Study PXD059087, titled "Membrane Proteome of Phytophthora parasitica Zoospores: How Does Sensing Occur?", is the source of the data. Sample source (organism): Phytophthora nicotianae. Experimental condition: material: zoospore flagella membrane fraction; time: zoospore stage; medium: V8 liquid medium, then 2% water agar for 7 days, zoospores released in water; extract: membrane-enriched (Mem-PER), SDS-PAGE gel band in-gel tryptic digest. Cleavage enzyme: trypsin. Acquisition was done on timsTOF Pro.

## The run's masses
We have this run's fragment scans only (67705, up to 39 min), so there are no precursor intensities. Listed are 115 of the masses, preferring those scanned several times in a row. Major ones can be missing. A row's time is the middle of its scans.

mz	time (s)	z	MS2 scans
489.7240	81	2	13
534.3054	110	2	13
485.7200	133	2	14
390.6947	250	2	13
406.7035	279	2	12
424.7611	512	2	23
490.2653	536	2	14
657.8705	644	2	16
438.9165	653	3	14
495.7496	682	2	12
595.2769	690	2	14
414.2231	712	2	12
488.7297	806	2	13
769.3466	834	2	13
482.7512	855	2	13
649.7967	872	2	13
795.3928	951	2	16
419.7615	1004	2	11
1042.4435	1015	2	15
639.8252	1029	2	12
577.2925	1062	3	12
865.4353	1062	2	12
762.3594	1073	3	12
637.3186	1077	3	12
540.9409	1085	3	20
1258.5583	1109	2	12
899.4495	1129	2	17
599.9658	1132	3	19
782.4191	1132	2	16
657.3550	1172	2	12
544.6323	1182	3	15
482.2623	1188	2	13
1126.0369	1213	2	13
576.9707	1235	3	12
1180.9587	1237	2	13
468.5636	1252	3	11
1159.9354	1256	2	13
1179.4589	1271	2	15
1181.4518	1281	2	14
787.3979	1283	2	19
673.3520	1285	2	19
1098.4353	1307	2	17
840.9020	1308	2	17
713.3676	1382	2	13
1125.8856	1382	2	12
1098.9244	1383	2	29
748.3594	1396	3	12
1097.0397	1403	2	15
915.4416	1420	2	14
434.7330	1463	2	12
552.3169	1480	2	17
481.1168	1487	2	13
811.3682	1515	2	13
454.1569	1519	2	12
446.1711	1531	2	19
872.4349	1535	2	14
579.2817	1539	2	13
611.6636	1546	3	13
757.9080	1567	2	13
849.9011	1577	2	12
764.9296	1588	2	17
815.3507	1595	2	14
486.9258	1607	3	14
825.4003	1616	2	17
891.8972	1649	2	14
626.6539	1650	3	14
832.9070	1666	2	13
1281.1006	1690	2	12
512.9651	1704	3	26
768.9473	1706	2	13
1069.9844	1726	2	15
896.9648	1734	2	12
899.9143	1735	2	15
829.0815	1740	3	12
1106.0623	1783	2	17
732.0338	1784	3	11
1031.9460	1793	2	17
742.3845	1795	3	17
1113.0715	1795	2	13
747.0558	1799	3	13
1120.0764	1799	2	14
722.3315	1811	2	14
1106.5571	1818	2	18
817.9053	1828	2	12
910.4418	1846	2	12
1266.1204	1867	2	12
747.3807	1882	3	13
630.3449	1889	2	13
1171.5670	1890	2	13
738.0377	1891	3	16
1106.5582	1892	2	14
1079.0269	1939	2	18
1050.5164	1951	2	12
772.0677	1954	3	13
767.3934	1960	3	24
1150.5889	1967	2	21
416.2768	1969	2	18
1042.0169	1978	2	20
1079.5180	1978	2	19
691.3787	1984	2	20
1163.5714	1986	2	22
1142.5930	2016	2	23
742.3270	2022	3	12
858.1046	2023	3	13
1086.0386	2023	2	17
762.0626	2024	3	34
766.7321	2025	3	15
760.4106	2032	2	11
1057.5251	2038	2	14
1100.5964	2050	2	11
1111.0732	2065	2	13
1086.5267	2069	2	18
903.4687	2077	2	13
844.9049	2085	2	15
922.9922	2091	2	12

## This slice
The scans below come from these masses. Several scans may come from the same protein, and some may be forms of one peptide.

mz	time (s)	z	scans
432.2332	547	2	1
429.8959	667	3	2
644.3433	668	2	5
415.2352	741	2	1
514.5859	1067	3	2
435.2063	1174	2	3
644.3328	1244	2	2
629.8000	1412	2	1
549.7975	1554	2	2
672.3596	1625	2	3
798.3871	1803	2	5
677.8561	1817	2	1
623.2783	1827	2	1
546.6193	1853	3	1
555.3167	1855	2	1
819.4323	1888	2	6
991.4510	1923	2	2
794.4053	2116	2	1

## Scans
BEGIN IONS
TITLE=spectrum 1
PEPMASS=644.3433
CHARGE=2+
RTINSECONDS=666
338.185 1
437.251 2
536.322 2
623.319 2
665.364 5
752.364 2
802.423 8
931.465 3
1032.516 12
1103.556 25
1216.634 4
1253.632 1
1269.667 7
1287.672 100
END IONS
Peak labels:
ion	m/z
y2	338.185
y3	437.251
y4	536.322
b6	623.319
y5	665.364
b7	752.364
y6	802.423
y7	931.465
y8	1032.516
y9	1103.556
y10	1216.634
prec	1287.672
Leading candidate: AIATEHEVVYR
Match confidence: almost certain, 99%
Alternative assignments: none found

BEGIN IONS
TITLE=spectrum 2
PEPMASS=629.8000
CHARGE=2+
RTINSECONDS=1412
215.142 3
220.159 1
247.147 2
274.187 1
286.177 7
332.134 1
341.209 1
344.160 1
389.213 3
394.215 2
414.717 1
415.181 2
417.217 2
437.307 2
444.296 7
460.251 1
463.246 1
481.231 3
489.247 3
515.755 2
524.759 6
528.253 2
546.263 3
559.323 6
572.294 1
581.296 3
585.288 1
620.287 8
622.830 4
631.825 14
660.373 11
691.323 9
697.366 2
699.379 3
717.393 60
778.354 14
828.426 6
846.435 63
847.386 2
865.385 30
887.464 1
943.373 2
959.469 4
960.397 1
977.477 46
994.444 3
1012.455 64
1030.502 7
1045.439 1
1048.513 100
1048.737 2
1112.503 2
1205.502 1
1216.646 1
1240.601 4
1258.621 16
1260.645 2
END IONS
Peak labels:
ion	m/z
b2	247.147
y3	389.213
b3	394.215
y4	460.251
y5	620.287
y6	691.323
y7	778.354
y8-18	847.386
y8	865.385
y9-18	994.444
y9	1012.455
Leading candidate: FVFSSAC(+57.02)AVDR
Match confidence: almost certain, 99%
Alternative assignments: none found

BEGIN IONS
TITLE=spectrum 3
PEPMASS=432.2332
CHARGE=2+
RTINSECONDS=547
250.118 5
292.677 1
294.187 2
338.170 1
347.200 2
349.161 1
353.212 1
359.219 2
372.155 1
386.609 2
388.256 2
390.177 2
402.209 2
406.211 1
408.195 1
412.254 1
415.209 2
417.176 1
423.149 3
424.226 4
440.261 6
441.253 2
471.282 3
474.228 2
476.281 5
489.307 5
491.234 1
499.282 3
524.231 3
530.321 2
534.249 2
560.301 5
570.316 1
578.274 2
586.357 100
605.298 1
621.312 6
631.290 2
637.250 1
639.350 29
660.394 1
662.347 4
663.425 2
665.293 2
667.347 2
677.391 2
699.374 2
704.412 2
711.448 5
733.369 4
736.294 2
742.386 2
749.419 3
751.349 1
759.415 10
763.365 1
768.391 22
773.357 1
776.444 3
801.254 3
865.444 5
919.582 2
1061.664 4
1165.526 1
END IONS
Peak labels:
ion	m/z
a2	250.118
y3	388.256
y4	489.307
y5	586.357
y6	749.419
Leading candidate: NYPTIQK
Match confidence: highly likely, 90%
Alternative assignments: none found

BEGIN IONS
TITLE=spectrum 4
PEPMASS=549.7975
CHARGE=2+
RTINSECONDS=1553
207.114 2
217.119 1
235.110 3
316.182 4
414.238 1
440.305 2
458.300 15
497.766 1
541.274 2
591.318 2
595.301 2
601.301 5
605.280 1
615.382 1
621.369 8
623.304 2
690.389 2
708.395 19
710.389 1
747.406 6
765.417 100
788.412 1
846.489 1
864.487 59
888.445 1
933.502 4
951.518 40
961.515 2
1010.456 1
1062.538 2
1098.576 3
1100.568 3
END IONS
Peak labels:
ion	m/z
a2	207.114
b2	235.110
y4	458.300
y5	621.369
y6-18	690.389
y6	708.395
y7-18	747.406
y7	765.417
y8	864.487
y9-18	933.502
y9	951.518
Leading candidate: FSVGSYPTLK
Match confidence: almost certain, 99%
Alternative assignments: none found

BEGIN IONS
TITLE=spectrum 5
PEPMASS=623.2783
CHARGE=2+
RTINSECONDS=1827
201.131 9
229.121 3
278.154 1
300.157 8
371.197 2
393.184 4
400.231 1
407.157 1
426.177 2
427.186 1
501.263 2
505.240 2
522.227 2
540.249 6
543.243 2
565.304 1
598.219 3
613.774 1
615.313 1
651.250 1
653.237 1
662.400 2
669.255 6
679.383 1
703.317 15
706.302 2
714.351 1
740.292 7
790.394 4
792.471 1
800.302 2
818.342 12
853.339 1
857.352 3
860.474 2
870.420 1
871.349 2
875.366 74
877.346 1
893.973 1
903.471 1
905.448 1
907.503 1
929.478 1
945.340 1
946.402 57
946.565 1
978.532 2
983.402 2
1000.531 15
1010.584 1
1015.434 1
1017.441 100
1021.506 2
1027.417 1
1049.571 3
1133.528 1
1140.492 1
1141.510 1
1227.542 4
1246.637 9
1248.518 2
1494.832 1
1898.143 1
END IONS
Peak labels:
ion	m/z
b2	229.121
y2	278.154
b3	300.157
b4	371.197
y3	393.184
AGDY internal	407.157
y4	540.249
b6	543.243
y5	703.317
b7	706.302
y6	818.342
y7-18	857.352
y7	875.366
y8	946.402
y9	1017.441
Leading candidate: DIAAGDYFDMK
Match confidence: almost certain, 99%
Alternative assignments: none found

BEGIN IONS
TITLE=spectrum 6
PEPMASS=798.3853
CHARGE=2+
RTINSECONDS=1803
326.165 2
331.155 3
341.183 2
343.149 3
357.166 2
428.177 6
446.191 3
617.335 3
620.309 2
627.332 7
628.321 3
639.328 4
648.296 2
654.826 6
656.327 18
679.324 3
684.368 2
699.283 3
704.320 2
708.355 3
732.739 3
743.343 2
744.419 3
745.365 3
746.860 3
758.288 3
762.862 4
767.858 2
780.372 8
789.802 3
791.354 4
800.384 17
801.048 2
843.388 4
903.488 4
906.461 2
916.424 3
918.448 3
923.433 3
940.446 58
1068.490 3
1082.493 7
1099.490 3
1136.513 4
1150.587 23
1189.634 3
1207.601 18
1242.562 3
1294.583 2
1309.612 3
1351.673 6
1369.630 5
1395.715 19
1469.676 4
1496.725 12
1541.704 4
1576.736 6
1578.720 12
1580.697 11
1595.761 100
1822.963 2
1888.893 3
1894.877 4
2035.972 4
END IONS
Peak labels:
ion	m/z
b5-18	428.177
b5	446.191
y12^2	654.826
b7	656.327
y14^2	762.862
y7	843.388
y8-17	923.433
y8	940.446
b11	1068.490
y10	1150.587
y11	1207.601
prec	1595.761
Leading candidate: AESTGPIPEEGFFSK
Match confidence: almost certain, 99%
Alternative assignments: none found

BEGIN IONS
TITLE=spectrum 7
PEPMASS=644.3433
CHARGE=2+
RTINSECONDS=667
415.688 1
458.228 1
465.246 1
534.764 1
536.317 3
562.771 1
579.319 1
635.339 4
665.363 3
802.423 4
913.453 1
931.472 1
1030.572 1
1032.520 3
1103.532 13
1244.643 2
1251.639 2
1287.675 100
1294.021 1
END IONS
The same precursor as scan 1 and at about the same time. Recurring here: scan 1's y4, y5, y6, y7, y8 and y9.
Peak labels:
ion	m/z
HEVV internal	465.246
y4	536.317
prec-18^2	635.339
y5	665.363
y6	802.423
y7-18	913.453
y7	931.472
y8	1032.520
y9	1103.532
prec	1287.675
Leading candidate: AIATEHEVVYR
Match confidence: almost certain, 99%
Alternative assignments: none found

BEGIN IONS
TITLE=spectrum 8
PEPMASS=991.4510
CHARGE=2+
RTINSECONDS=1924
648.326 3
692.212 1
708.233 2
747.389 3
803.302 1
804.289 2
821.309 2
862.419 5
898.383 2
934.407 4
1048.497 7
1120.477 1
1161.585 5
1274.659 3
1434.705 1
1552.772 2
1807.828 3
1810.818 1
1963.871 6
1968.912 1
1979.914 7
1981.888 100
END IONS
Peak labels: nothing assigned
Leading candidate: no reliable match

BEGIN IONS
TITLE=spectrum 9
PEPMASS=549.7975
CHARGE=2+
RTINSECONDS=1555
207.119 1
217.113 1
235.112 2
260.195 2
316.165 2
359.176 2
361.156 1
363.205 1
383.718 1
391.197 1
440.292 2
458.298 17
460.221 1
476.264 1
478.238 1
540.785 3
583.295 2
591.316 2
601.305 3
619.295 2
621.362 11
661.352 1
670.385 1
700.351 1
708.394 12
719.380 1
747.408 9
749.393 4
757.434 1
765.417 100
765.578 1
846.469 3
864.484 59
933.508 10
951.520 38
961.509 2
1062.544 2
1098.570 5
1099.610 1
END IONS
The same precursor as scan 4 and at about the same time. Shared peaks include that scan's b2, y4, y5, y6, y7, y8 and y9.
Peak labels:
ion	m/z
b2	235.112
y2	260.195
b3-18	316.165
a4	363.205
b4	391.197
y4-18	440.292
y4	458.298
b5-18	460.221
y9^2	476.264
b5	478.238
prec-18^2	540.785
y5	621.362
y6	708.394
y7-18	747.408
y7	765.417
y8-18	846.469
y8	864.484
y9-18	933.508
y9	951.520
Leading candidate: FSVGSYPTLK
Match confidence: almost certain, 99%
Alternative assignments: none found

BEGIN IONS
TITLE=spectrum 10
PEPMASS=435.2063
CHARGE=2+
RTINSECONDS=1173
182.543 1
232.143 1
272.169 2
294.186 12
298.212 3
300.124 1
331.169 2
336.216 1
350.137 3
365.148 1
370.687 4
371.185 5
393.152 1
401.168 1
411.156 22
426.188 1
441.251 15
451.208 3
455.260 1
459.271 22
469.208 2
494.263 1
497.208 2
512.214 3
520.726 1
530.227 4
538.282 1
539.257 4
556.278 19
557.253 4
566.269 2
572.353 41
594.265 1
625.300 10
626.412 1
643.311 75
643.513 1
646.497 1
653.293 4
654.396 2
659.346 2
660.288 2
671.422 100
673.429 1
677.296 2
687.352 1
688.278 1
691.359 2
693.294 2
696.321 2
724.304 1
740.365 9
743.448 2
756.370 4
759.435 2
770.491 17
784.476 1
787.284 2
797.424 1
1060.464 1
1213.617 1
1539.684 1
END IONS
Peak labels:
ion	m/z
y2	294.186
SDF internal	350.137
y6^2	370.687
b4-18	411.156
y3	441.251
SDFF internal	497.208
y4-17	539.257
y4	556.278
y5-18	625.300
y5	643.311
y6	740.365
Leading candidate: EPSDFFK
Match confidence: almost certain, 99%
Alternative assignments: none found

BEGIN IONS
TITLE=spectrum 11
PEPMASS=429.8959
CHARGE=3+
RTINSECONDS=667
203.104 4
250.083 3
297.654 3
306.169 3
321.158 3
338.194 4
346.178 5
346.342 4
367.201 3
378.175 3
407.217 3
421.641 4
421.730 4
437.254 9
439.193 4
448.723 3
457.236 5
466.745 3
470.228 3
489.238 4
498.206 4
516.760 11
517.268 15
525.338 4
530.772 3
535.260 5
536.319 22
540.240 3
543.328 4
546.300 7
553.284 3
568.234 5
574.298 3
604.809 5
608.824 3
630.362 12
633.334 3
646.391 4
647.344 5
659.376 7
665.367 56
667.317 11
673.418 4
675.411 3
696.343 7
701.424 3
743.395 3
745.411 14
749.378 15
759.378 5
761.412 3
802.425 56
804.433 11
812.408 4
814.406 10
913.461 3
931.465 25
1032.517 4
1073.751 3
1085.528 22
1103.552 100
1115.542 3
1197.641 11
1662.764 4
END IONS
Same neutral mass as scan 1, at another charge and at about the same time. The peaks in common include that scan's y3, y4, y5, y6, y7, y8 and y9.
Peak labels:
ion	m/z
y2-17	321.158
y3	437.254
ATEH internal	439.193
y7-18^2	457.236
b9-18^2	466.745
y8^2	516.760
y4	536.319
y10^2	608.824
y5	665.367
y6	802.425
y7-18	913.461
y7	931.465
y8	1032.517
y9	1103.552
Leading candidate: AIATEHEVVYR
Match confidence: almost certain, 99%
Alternative assignments: none found

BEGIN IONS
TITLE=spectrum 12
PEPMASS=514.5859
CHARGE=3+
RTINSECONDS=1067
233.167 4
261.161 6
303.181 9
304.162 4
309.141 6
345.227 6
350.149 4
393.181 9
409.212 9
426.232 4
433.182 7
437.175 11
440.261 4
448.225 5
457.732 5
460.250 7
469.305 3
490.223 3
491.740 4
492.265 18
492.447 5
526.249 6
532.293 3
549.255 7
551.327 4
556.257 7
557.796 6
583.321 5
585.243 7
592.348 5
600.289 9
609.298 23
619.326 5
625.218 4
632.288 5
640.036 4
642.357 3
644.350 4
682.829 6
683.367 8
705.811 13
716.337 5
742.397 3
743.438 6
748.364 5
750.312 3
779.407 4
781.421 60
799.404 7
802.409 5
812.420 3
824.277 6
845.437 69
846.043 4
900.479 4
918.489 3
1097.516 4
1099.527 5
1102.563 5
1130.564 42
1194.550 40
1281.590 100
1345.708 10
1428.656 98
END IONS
Peak labels:
ion	m/z
a2	233.167
b2	261.161
SPDH internal	437.175
y8^2	491.740
y4	532.293
y9^2	549.255
y5	619.326
y11-18^2	632.288
y6	748.364
y7-64	781.421
y9	1097.516
y10-64	1130.564
y10	1194.550
y11	1281.590
y12	1428.656
Leading candidate: IFSPDHPESPM(+15.99)LR
Match confidence: almost certain, 99%
Alternative assignments: none found

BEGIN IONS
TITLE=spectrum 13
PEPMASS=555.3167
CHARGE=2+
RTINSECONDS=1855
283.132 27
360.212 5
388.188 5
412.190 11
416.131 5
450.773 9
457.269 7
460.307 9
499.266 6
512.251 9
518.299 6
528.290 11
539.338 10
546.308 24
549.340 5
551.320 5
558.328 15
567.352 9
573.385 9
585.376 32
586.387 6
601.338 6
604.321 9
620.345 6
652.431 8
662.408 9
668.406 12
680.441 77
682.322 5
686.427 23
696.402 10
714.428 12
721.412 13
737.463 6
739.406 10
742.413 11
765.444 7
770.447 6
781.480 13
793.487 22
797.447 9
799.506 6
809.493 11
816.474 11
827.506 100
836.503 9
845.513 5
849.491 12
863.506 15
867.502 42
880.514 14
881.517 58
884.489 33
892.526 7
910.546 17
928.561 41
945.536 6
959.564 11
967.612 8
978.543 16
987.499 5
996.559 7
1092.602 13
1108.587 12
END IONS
Peak labels:
ion	m/z
y2	283.132
y3-18	412.190
prec-18^2	546.308
b5-18	549.340
b5	567.352
b6	680.441
y6	739.406
b7-18	809.493
b7	827.506
y7-18	849.491
y7	867.502
b8-18	910.546
b8	928.561
y8-18	978.543
y8	996.559
Leading candidate: LEKPVLFTY
Match confidence: almost certain, 99%
Alternative assignments: none found

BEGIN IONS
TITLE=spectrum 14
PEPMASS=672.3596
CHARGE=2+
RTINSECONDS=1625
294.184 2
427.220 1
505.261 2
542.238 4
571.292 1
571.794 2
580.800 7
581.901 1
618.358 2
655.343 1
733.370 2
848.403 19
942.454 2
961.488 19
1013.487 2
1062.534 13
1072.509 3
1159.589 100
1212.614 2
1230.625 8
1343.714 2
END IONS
Peak labels:
ion	m/z
PTID internal	427.220
y5	505.261
y11-18^2	571.292
y7	733.370
y8	848.403
y9	961.488
y10	1062.534
y11	1159.589
y12-18	1212.614
y12	1230.625
prec	1343.714
Leading candidate: LAPTIDDLSEAAK
Match confidence: almost certain, 99%
Alternative assignments: none found

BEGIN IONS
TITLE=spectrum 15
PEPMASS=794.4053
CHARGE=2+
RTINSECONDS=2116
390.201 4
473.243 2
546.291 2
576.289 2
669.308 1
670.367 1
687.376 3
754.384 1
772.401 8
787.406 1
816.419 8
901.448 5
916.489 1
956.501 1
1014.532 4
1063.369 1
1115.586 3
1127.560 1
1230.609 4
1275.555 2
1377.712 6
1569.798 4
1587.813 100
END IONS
Peak labels:
ion	m/z
y3	390.201
b4	473.243
b6	687.376
y6	772.401
b7	816.419
y7	901.448
y8	1014.532
y9	1115.586
y10	1230.609
prec	1587.813
Leading candidate: PIFDTLEPVWNEK
Match confidence: almost certain, 99%
Alternative assignments: none found

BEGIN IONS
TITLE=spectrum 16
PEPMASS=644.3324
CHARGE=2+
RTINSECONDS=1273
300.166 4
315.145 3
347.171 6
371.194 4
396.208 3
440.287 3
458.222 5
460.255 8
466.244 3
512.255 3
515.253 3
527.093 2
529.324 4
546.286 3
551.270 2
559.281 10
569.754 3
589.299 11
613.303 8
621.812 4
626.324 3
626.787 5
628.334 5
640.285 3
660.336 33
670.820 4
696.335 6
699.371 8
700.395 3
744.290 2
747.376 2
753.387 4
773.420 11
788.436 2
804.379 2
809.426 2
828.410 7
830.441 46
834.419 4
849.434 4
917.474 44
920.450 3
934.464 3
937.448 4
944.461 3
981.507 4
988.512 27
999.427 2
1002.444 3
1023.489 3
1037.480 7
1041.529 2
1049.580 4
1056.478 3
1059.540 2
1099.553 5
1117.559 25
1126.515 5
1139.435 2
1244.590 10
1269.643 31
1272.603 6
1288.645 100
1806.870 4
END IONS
Peak labels:
ion	m/z
y3	347.171
b4	371.194
y4	460.255
b6	515.253
y11^2	559.281
y5	589.299
b7	628.334
y6	660.336
b8	699.371
y7	773.420
b9	828.410
y8	830.441
y9	917.474
y10	988.512
y11-18	1099.553
y11	1117.559
Leading candidate: AVEASGLAEIGDR
Match confidence: almost certain, 99%
Alternative assignments: none found

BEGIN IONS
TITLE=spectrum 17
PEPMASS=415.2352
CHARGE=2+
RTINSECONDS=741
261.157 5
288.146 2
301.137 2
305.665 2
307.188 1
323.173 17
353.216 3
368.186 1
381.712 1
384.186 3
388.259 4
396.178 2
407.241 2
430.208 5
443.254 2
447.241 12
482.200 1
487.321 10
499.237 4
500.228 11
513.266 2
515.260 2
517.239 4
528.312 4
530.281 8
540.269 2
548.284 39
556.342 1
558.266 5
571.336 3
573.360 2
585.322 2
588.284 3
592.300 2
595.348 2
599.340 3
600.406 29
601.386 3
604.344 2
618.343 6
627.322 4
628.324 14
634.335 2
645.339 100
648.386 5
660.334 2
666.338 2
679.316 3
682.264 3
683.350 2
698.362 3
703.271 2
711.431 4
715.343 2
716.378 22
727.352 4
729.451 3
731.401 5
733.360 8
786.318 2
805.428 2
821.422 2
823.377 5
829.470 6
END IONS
Peak labels:
ion	m/z
y2	261.157
y5^2	323.173
y3-17	430.208
y3	447.241
y4-18	530.281
y4	548.284
y5-18	627.322
y5	645.339
b6-17	666.338
b6	683.350
y6-18	698.362
y6	716.378
Leading candidate: LAPTWNK
Match confidence: almost certain, 99%
Alternative assignments: none found

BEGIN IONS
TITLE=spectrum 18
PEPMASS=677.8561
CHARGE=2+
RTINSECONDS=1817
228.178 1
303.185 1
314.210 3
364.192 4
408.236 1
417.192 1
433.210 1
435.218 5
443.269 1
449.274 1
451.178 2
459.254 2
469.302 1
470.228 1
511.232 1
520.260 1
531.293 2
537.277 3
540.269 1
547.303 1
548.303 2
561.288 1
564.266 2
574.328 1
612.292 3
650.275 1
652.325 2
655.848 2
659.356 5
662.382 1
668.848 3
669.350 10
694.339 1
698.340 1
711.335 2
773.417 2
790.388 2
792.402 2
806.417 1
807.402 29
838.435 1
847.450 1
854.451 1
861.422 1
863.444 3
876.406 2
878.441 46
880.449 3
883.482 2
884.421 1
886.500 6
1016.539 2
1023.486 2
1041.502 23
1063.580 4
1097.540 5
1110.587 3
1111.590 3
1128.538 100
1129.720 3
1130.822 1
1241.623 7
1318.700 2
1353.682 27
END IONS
Peak labels:
ion	m/z
y2	303.185
b3	314.210
b4-18	459.254
y4	531.293
b5	548.303
prec-18^2	668.848
prec-17^2	669.350
y6-17	790.388
b7-18	806.417
y6	807.402
y7-17	861.422
y7	878.441
y8-18	1023.486
y8	1041.502
y9	1128.538
y10	1241.623
Leading candidate: ILSYAEFVEQR
Match confidence: almost certain, 99%
Alternative assignments: none found

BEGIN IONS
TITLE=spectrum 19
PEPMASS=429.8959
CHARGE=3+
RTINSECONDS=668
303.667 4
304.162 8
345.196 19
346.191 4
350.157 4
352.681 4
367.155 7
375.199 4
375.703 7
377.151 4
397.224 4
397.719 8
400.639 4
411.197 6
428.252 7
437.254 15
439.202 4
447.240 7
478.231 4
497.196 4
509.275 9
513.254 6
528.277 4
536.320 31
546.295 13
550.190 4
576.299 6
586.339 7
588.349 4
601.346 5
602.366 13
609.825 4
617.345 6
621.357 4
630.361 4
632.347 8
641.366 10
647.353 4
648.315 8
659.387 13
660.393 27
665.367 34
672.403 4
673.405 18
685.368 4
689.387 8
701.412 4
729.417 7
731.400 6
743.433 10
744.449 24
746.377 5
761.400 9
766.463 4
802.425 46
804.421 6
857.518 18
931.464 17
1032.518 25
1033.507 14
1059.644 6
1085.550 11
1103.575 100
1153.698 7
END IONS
The same precursor as scan 11 and at about the same time. Shared peaks include that scan's y3, y4, y5, y6, y7 and y8.
Peak labels:
ion	m/z
y3	437.254
y4	536.320
y5-18	647.353
y5	665.367
y6	802.425
y7	931.464
y8	1032.518
y9-18	1085.550
Leading candidate: AIATEHEVVYR
Match confidence: almost certain, 99%
Alternative assignments: none found

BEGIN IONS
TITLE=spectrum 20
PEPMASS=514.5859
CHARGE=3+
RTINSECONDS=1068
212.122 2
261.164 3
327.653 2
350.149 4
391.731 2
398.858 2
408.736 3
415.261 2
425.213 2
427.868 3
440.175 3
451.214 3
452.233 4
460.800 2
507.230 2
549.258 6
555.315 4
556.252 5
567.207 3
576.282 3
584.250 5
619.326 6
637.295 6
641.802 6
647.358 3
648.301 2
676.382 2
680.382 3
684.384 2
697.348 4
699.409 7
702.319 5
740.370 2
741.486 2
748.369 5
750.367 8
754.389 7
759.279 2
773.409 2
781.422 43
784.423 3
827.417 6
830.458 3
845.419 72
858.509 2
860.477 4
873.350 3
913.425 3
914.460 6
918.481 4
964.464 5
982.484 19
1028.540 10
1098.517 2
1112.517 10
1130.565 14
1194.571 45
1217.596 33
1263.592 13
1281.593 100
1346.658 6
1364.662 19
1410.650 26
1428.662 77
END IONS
The same precursor as scan 12 and at about the same time. The peaks in common include scan 12's b2, y5, y6, y9^2, y10, y11 and y12.
Peak labels:
ion	m/z
b2	261.164
PDH internal	350.149
y10^3	398.858
y11^3	427.868
y9^2	549.258
y5	619.326
y6	748.369
y7-64	781.422
y7-18	827.417
y7	845.419
y8-64	918.481
y8-18	964.464
y8	982.484
y10-64	1130.565
y10	1194.571
y11-64	1217.596
y11-18	1263.592
y11	1281.593
y12-64	1364.662
y12-18	1410.650
y12	1428.662
Leading candidate: IFSPDHPESPM(+15.99)LR
Match confidence: almost certain, 99%
Alternative assignments: none found

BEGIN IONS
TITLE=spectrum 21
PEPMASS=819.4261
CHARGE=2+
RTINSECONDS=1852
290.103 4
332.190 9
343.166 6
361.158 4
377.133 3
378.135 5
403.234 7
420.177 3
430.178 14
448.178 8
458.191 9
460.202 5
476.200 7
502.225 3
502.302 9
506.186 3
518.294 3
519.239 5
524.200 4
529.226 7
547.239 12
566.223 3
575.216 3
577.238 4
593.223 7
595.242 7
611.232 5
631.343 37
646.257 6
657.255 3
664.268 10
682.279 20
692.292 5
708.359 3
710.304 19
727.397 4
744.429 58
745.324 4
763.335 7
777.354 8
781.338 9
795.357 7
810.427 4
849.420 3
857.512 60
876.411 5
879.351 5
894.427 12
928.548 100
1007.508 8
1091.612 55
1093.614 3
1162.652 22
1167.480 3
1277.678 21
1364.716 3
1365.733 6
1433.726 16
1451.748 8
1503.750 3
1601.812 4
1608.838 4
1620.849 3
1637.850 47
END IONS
Peak labels:
ion	m/z
y3	332.190
b4-18	343.166
SSSD internal	377.133
y4	403.234
b5-18	458.191
b5	476.200
y5	502.302
a6	519.239
b6-18	529.226
b6	547.239
y6	631.343
b7-18	692.292
b7	710.304
y7-17	727.397
y7	744.429
b8-18	763.335
b8	781.338
prec-18^2	810.427
y8	857.512
b9-18	876.411
b9	894.427
y9	928.548
b10	1007.508
y10	1091.612
y11	1162.652
y12	1277.678
y13	1364.716
y14-18	1433.726
y14	1451.748
prec	1637.850
Leading candidate: VSSSDAYALIEVAGQK
Match confidence: almost certain, 99%
Alternative assignments: none found

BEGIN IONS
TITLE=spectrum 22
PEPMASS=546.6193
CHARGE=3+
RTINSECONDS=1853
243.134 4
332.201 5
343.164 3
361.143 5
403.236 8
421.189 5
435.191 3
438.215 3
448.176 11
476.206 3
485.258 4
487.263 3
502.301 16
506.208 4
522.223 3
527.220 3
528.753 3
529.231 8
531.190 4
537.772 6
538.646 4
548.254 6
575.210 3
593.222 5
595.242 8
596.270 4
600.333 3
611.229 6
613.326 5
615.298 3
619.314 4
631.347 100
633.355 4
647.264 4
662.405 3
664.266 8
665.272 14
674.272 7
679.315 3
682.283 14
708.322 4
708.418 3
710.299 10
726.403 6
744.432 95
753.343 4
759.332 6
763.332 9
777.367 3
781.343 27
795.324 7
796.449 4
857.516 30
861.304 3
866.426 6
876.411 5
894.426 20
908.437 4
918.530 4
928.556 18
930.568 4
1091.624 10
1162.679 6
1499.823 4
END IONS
Same neutral mass as scan 21, in a different charge state and at about the same time. Shared peaks include scan 21's b9, y4, y5, y6, y7, y8, y9 and y10.
Peak labels:
ion	m/z
IE internal	243.134
y3	332.201
b4-18	343.164
y4	403.236
b5	476.206
y5	502.301
b6-18	529.231
y6-18	613.326
y6	631.347
b7	710.299
y7	744.432
a8	753.343
b8-18	763.332
b8	781.343
y8	857.516
b9-18	876.411
b9	894.426
y9	928.556
y10	1091.624
y11	1162.679
Leading candidate: VSSSDAYALIEVAGQK
Match confidence: almost certain, 99%
Alternative assignments: none found

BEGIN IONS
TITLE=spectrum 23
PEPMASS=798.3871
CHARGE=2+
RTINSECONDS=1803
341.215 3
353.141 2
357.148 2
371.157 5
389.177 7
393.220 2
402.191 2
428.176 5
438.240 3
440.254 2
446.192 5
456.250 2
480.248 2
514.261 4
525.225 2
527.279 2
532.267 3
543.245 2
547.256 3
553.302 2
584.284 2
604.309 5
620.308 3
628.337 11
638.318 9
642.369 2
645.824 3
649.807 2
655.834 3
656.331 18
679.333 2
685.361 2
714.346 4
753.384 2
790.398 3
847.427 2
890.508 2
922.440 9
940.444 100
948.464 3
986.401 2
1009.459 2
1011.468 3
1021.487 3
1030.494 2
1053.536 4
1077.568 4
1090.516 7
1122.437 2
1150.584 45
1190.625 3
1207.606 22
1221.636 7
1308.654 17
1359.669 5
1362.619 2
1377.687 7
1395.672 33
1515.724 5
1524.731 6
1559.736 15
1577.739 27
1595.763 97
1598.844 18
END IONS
The same precursor as scan 6 and at about the same time. Shared peaks include that scan's b5, b7, y8, y10 and y11.
Peak labels:
ion	m/z
b4-18	371.157
b5-18	428.176
b5	446.192
b6-18	525.225
y9^2	527.279
b6	543.245
y11^2	604.309
a7	628.337
b7-18	638.318
y12-18^2	645.824
b7	656.331
y6	714.346
b8	753.384
y8-18	922.440
y8	940.444
b10	1011.468
y9	1053.536
y10	1150.584
y11	1207.606
y12	1308.654
b13	1362.619
y13-18	1377.687
y13	1395.672
y14	1524.731
prec	1595.763
Leading candidate: AESTGPIPEEGFFSK
Match confidence: almost certain, 99%
Alternative assignments: none found

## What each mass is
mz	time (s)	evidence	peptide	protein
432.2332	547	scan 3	NYPTIQK	C2 domain-containing protein (W2KVV7)
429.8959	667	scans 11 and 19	AIATEHEVVYR	C2 domain-containing protein (W2KVV7)
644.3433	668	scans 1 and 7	AIATEHEVVYR	C2 domain-containing protein (W2KVV7)
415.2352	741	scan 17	LAPTWNK	Myosin protein (W2LUB4)
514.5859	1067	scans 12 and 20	IFSPDHPESPM(+15.99)LR	C2 domain-containing protein (W2KVV7)
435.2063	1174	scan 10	EPSDFFK	C2 domain-containing protein (W2KVV7)
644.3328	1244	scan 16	AVEASGLAEIGDR	PDZ domain-containing protein (A0A0W8DCJ2)
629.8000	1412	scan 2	FVFSSAC(+57.02)AVDR	PDZ domain-containing protein (A0A0W8DCJ2)
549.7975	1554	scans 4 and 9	FSVGSYPTLK	Myosin protein (W2LUB4)
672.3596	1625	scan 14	LAPTIDDLSEAAK	Myosin protein (W2LUB4)
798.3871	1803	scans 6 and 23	AESTGPIPEEGFFSK	Myosin protein (W2LUB4)
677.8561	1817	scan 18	ILSYAEFVEQR	Myosin protein (W2LUB4)
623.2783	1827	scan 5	DIAAGDYFDMK	C2 domain-containing protein (W2KVV7)
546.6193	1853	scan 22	VSSSDAYALIEVAGQK	C2 domain-containing protein (W2KVV7)
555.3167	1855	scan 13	LEKPVLFTY	C2 domain-containing protein (W2KVV7)
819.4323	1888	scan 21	VSSSDAYALIEVAGQK	C2 domain-containing protein (W2KVV7)
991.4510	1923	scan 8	unknown	-
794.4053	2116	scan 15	PIFDTLEPVWNEK	C2 domain-containing protein (W2KVV7)

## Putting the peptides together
- Scans 1, 3, 5, 7, 10, 11, 12, 13, 15, 19, 20, 21 and 22: 8 peptides of C2 domain-containing protein (L917_12426, W2KVV7). These scans cover residues 67-77, 84-99, 105-117, 246-265, 267-277, 289-295 and 303-311 of its 417 residues.
- Scans 2 and 16: 2 peptides of PDZ domain-containing protein (AM587_10008738, A0A0W8DCJ2). These scans cover residues 75-87 and 294-304 of its 595 residues.
- Scans 4, 6, 9, 14, 17, 18 and 23: 5 peptides of Myosin protein (AM587_10012841, W2LUB4). These scans cover residues 56-68, 87-96, 131-141, 191-197 and 265-279 of its 363 residues.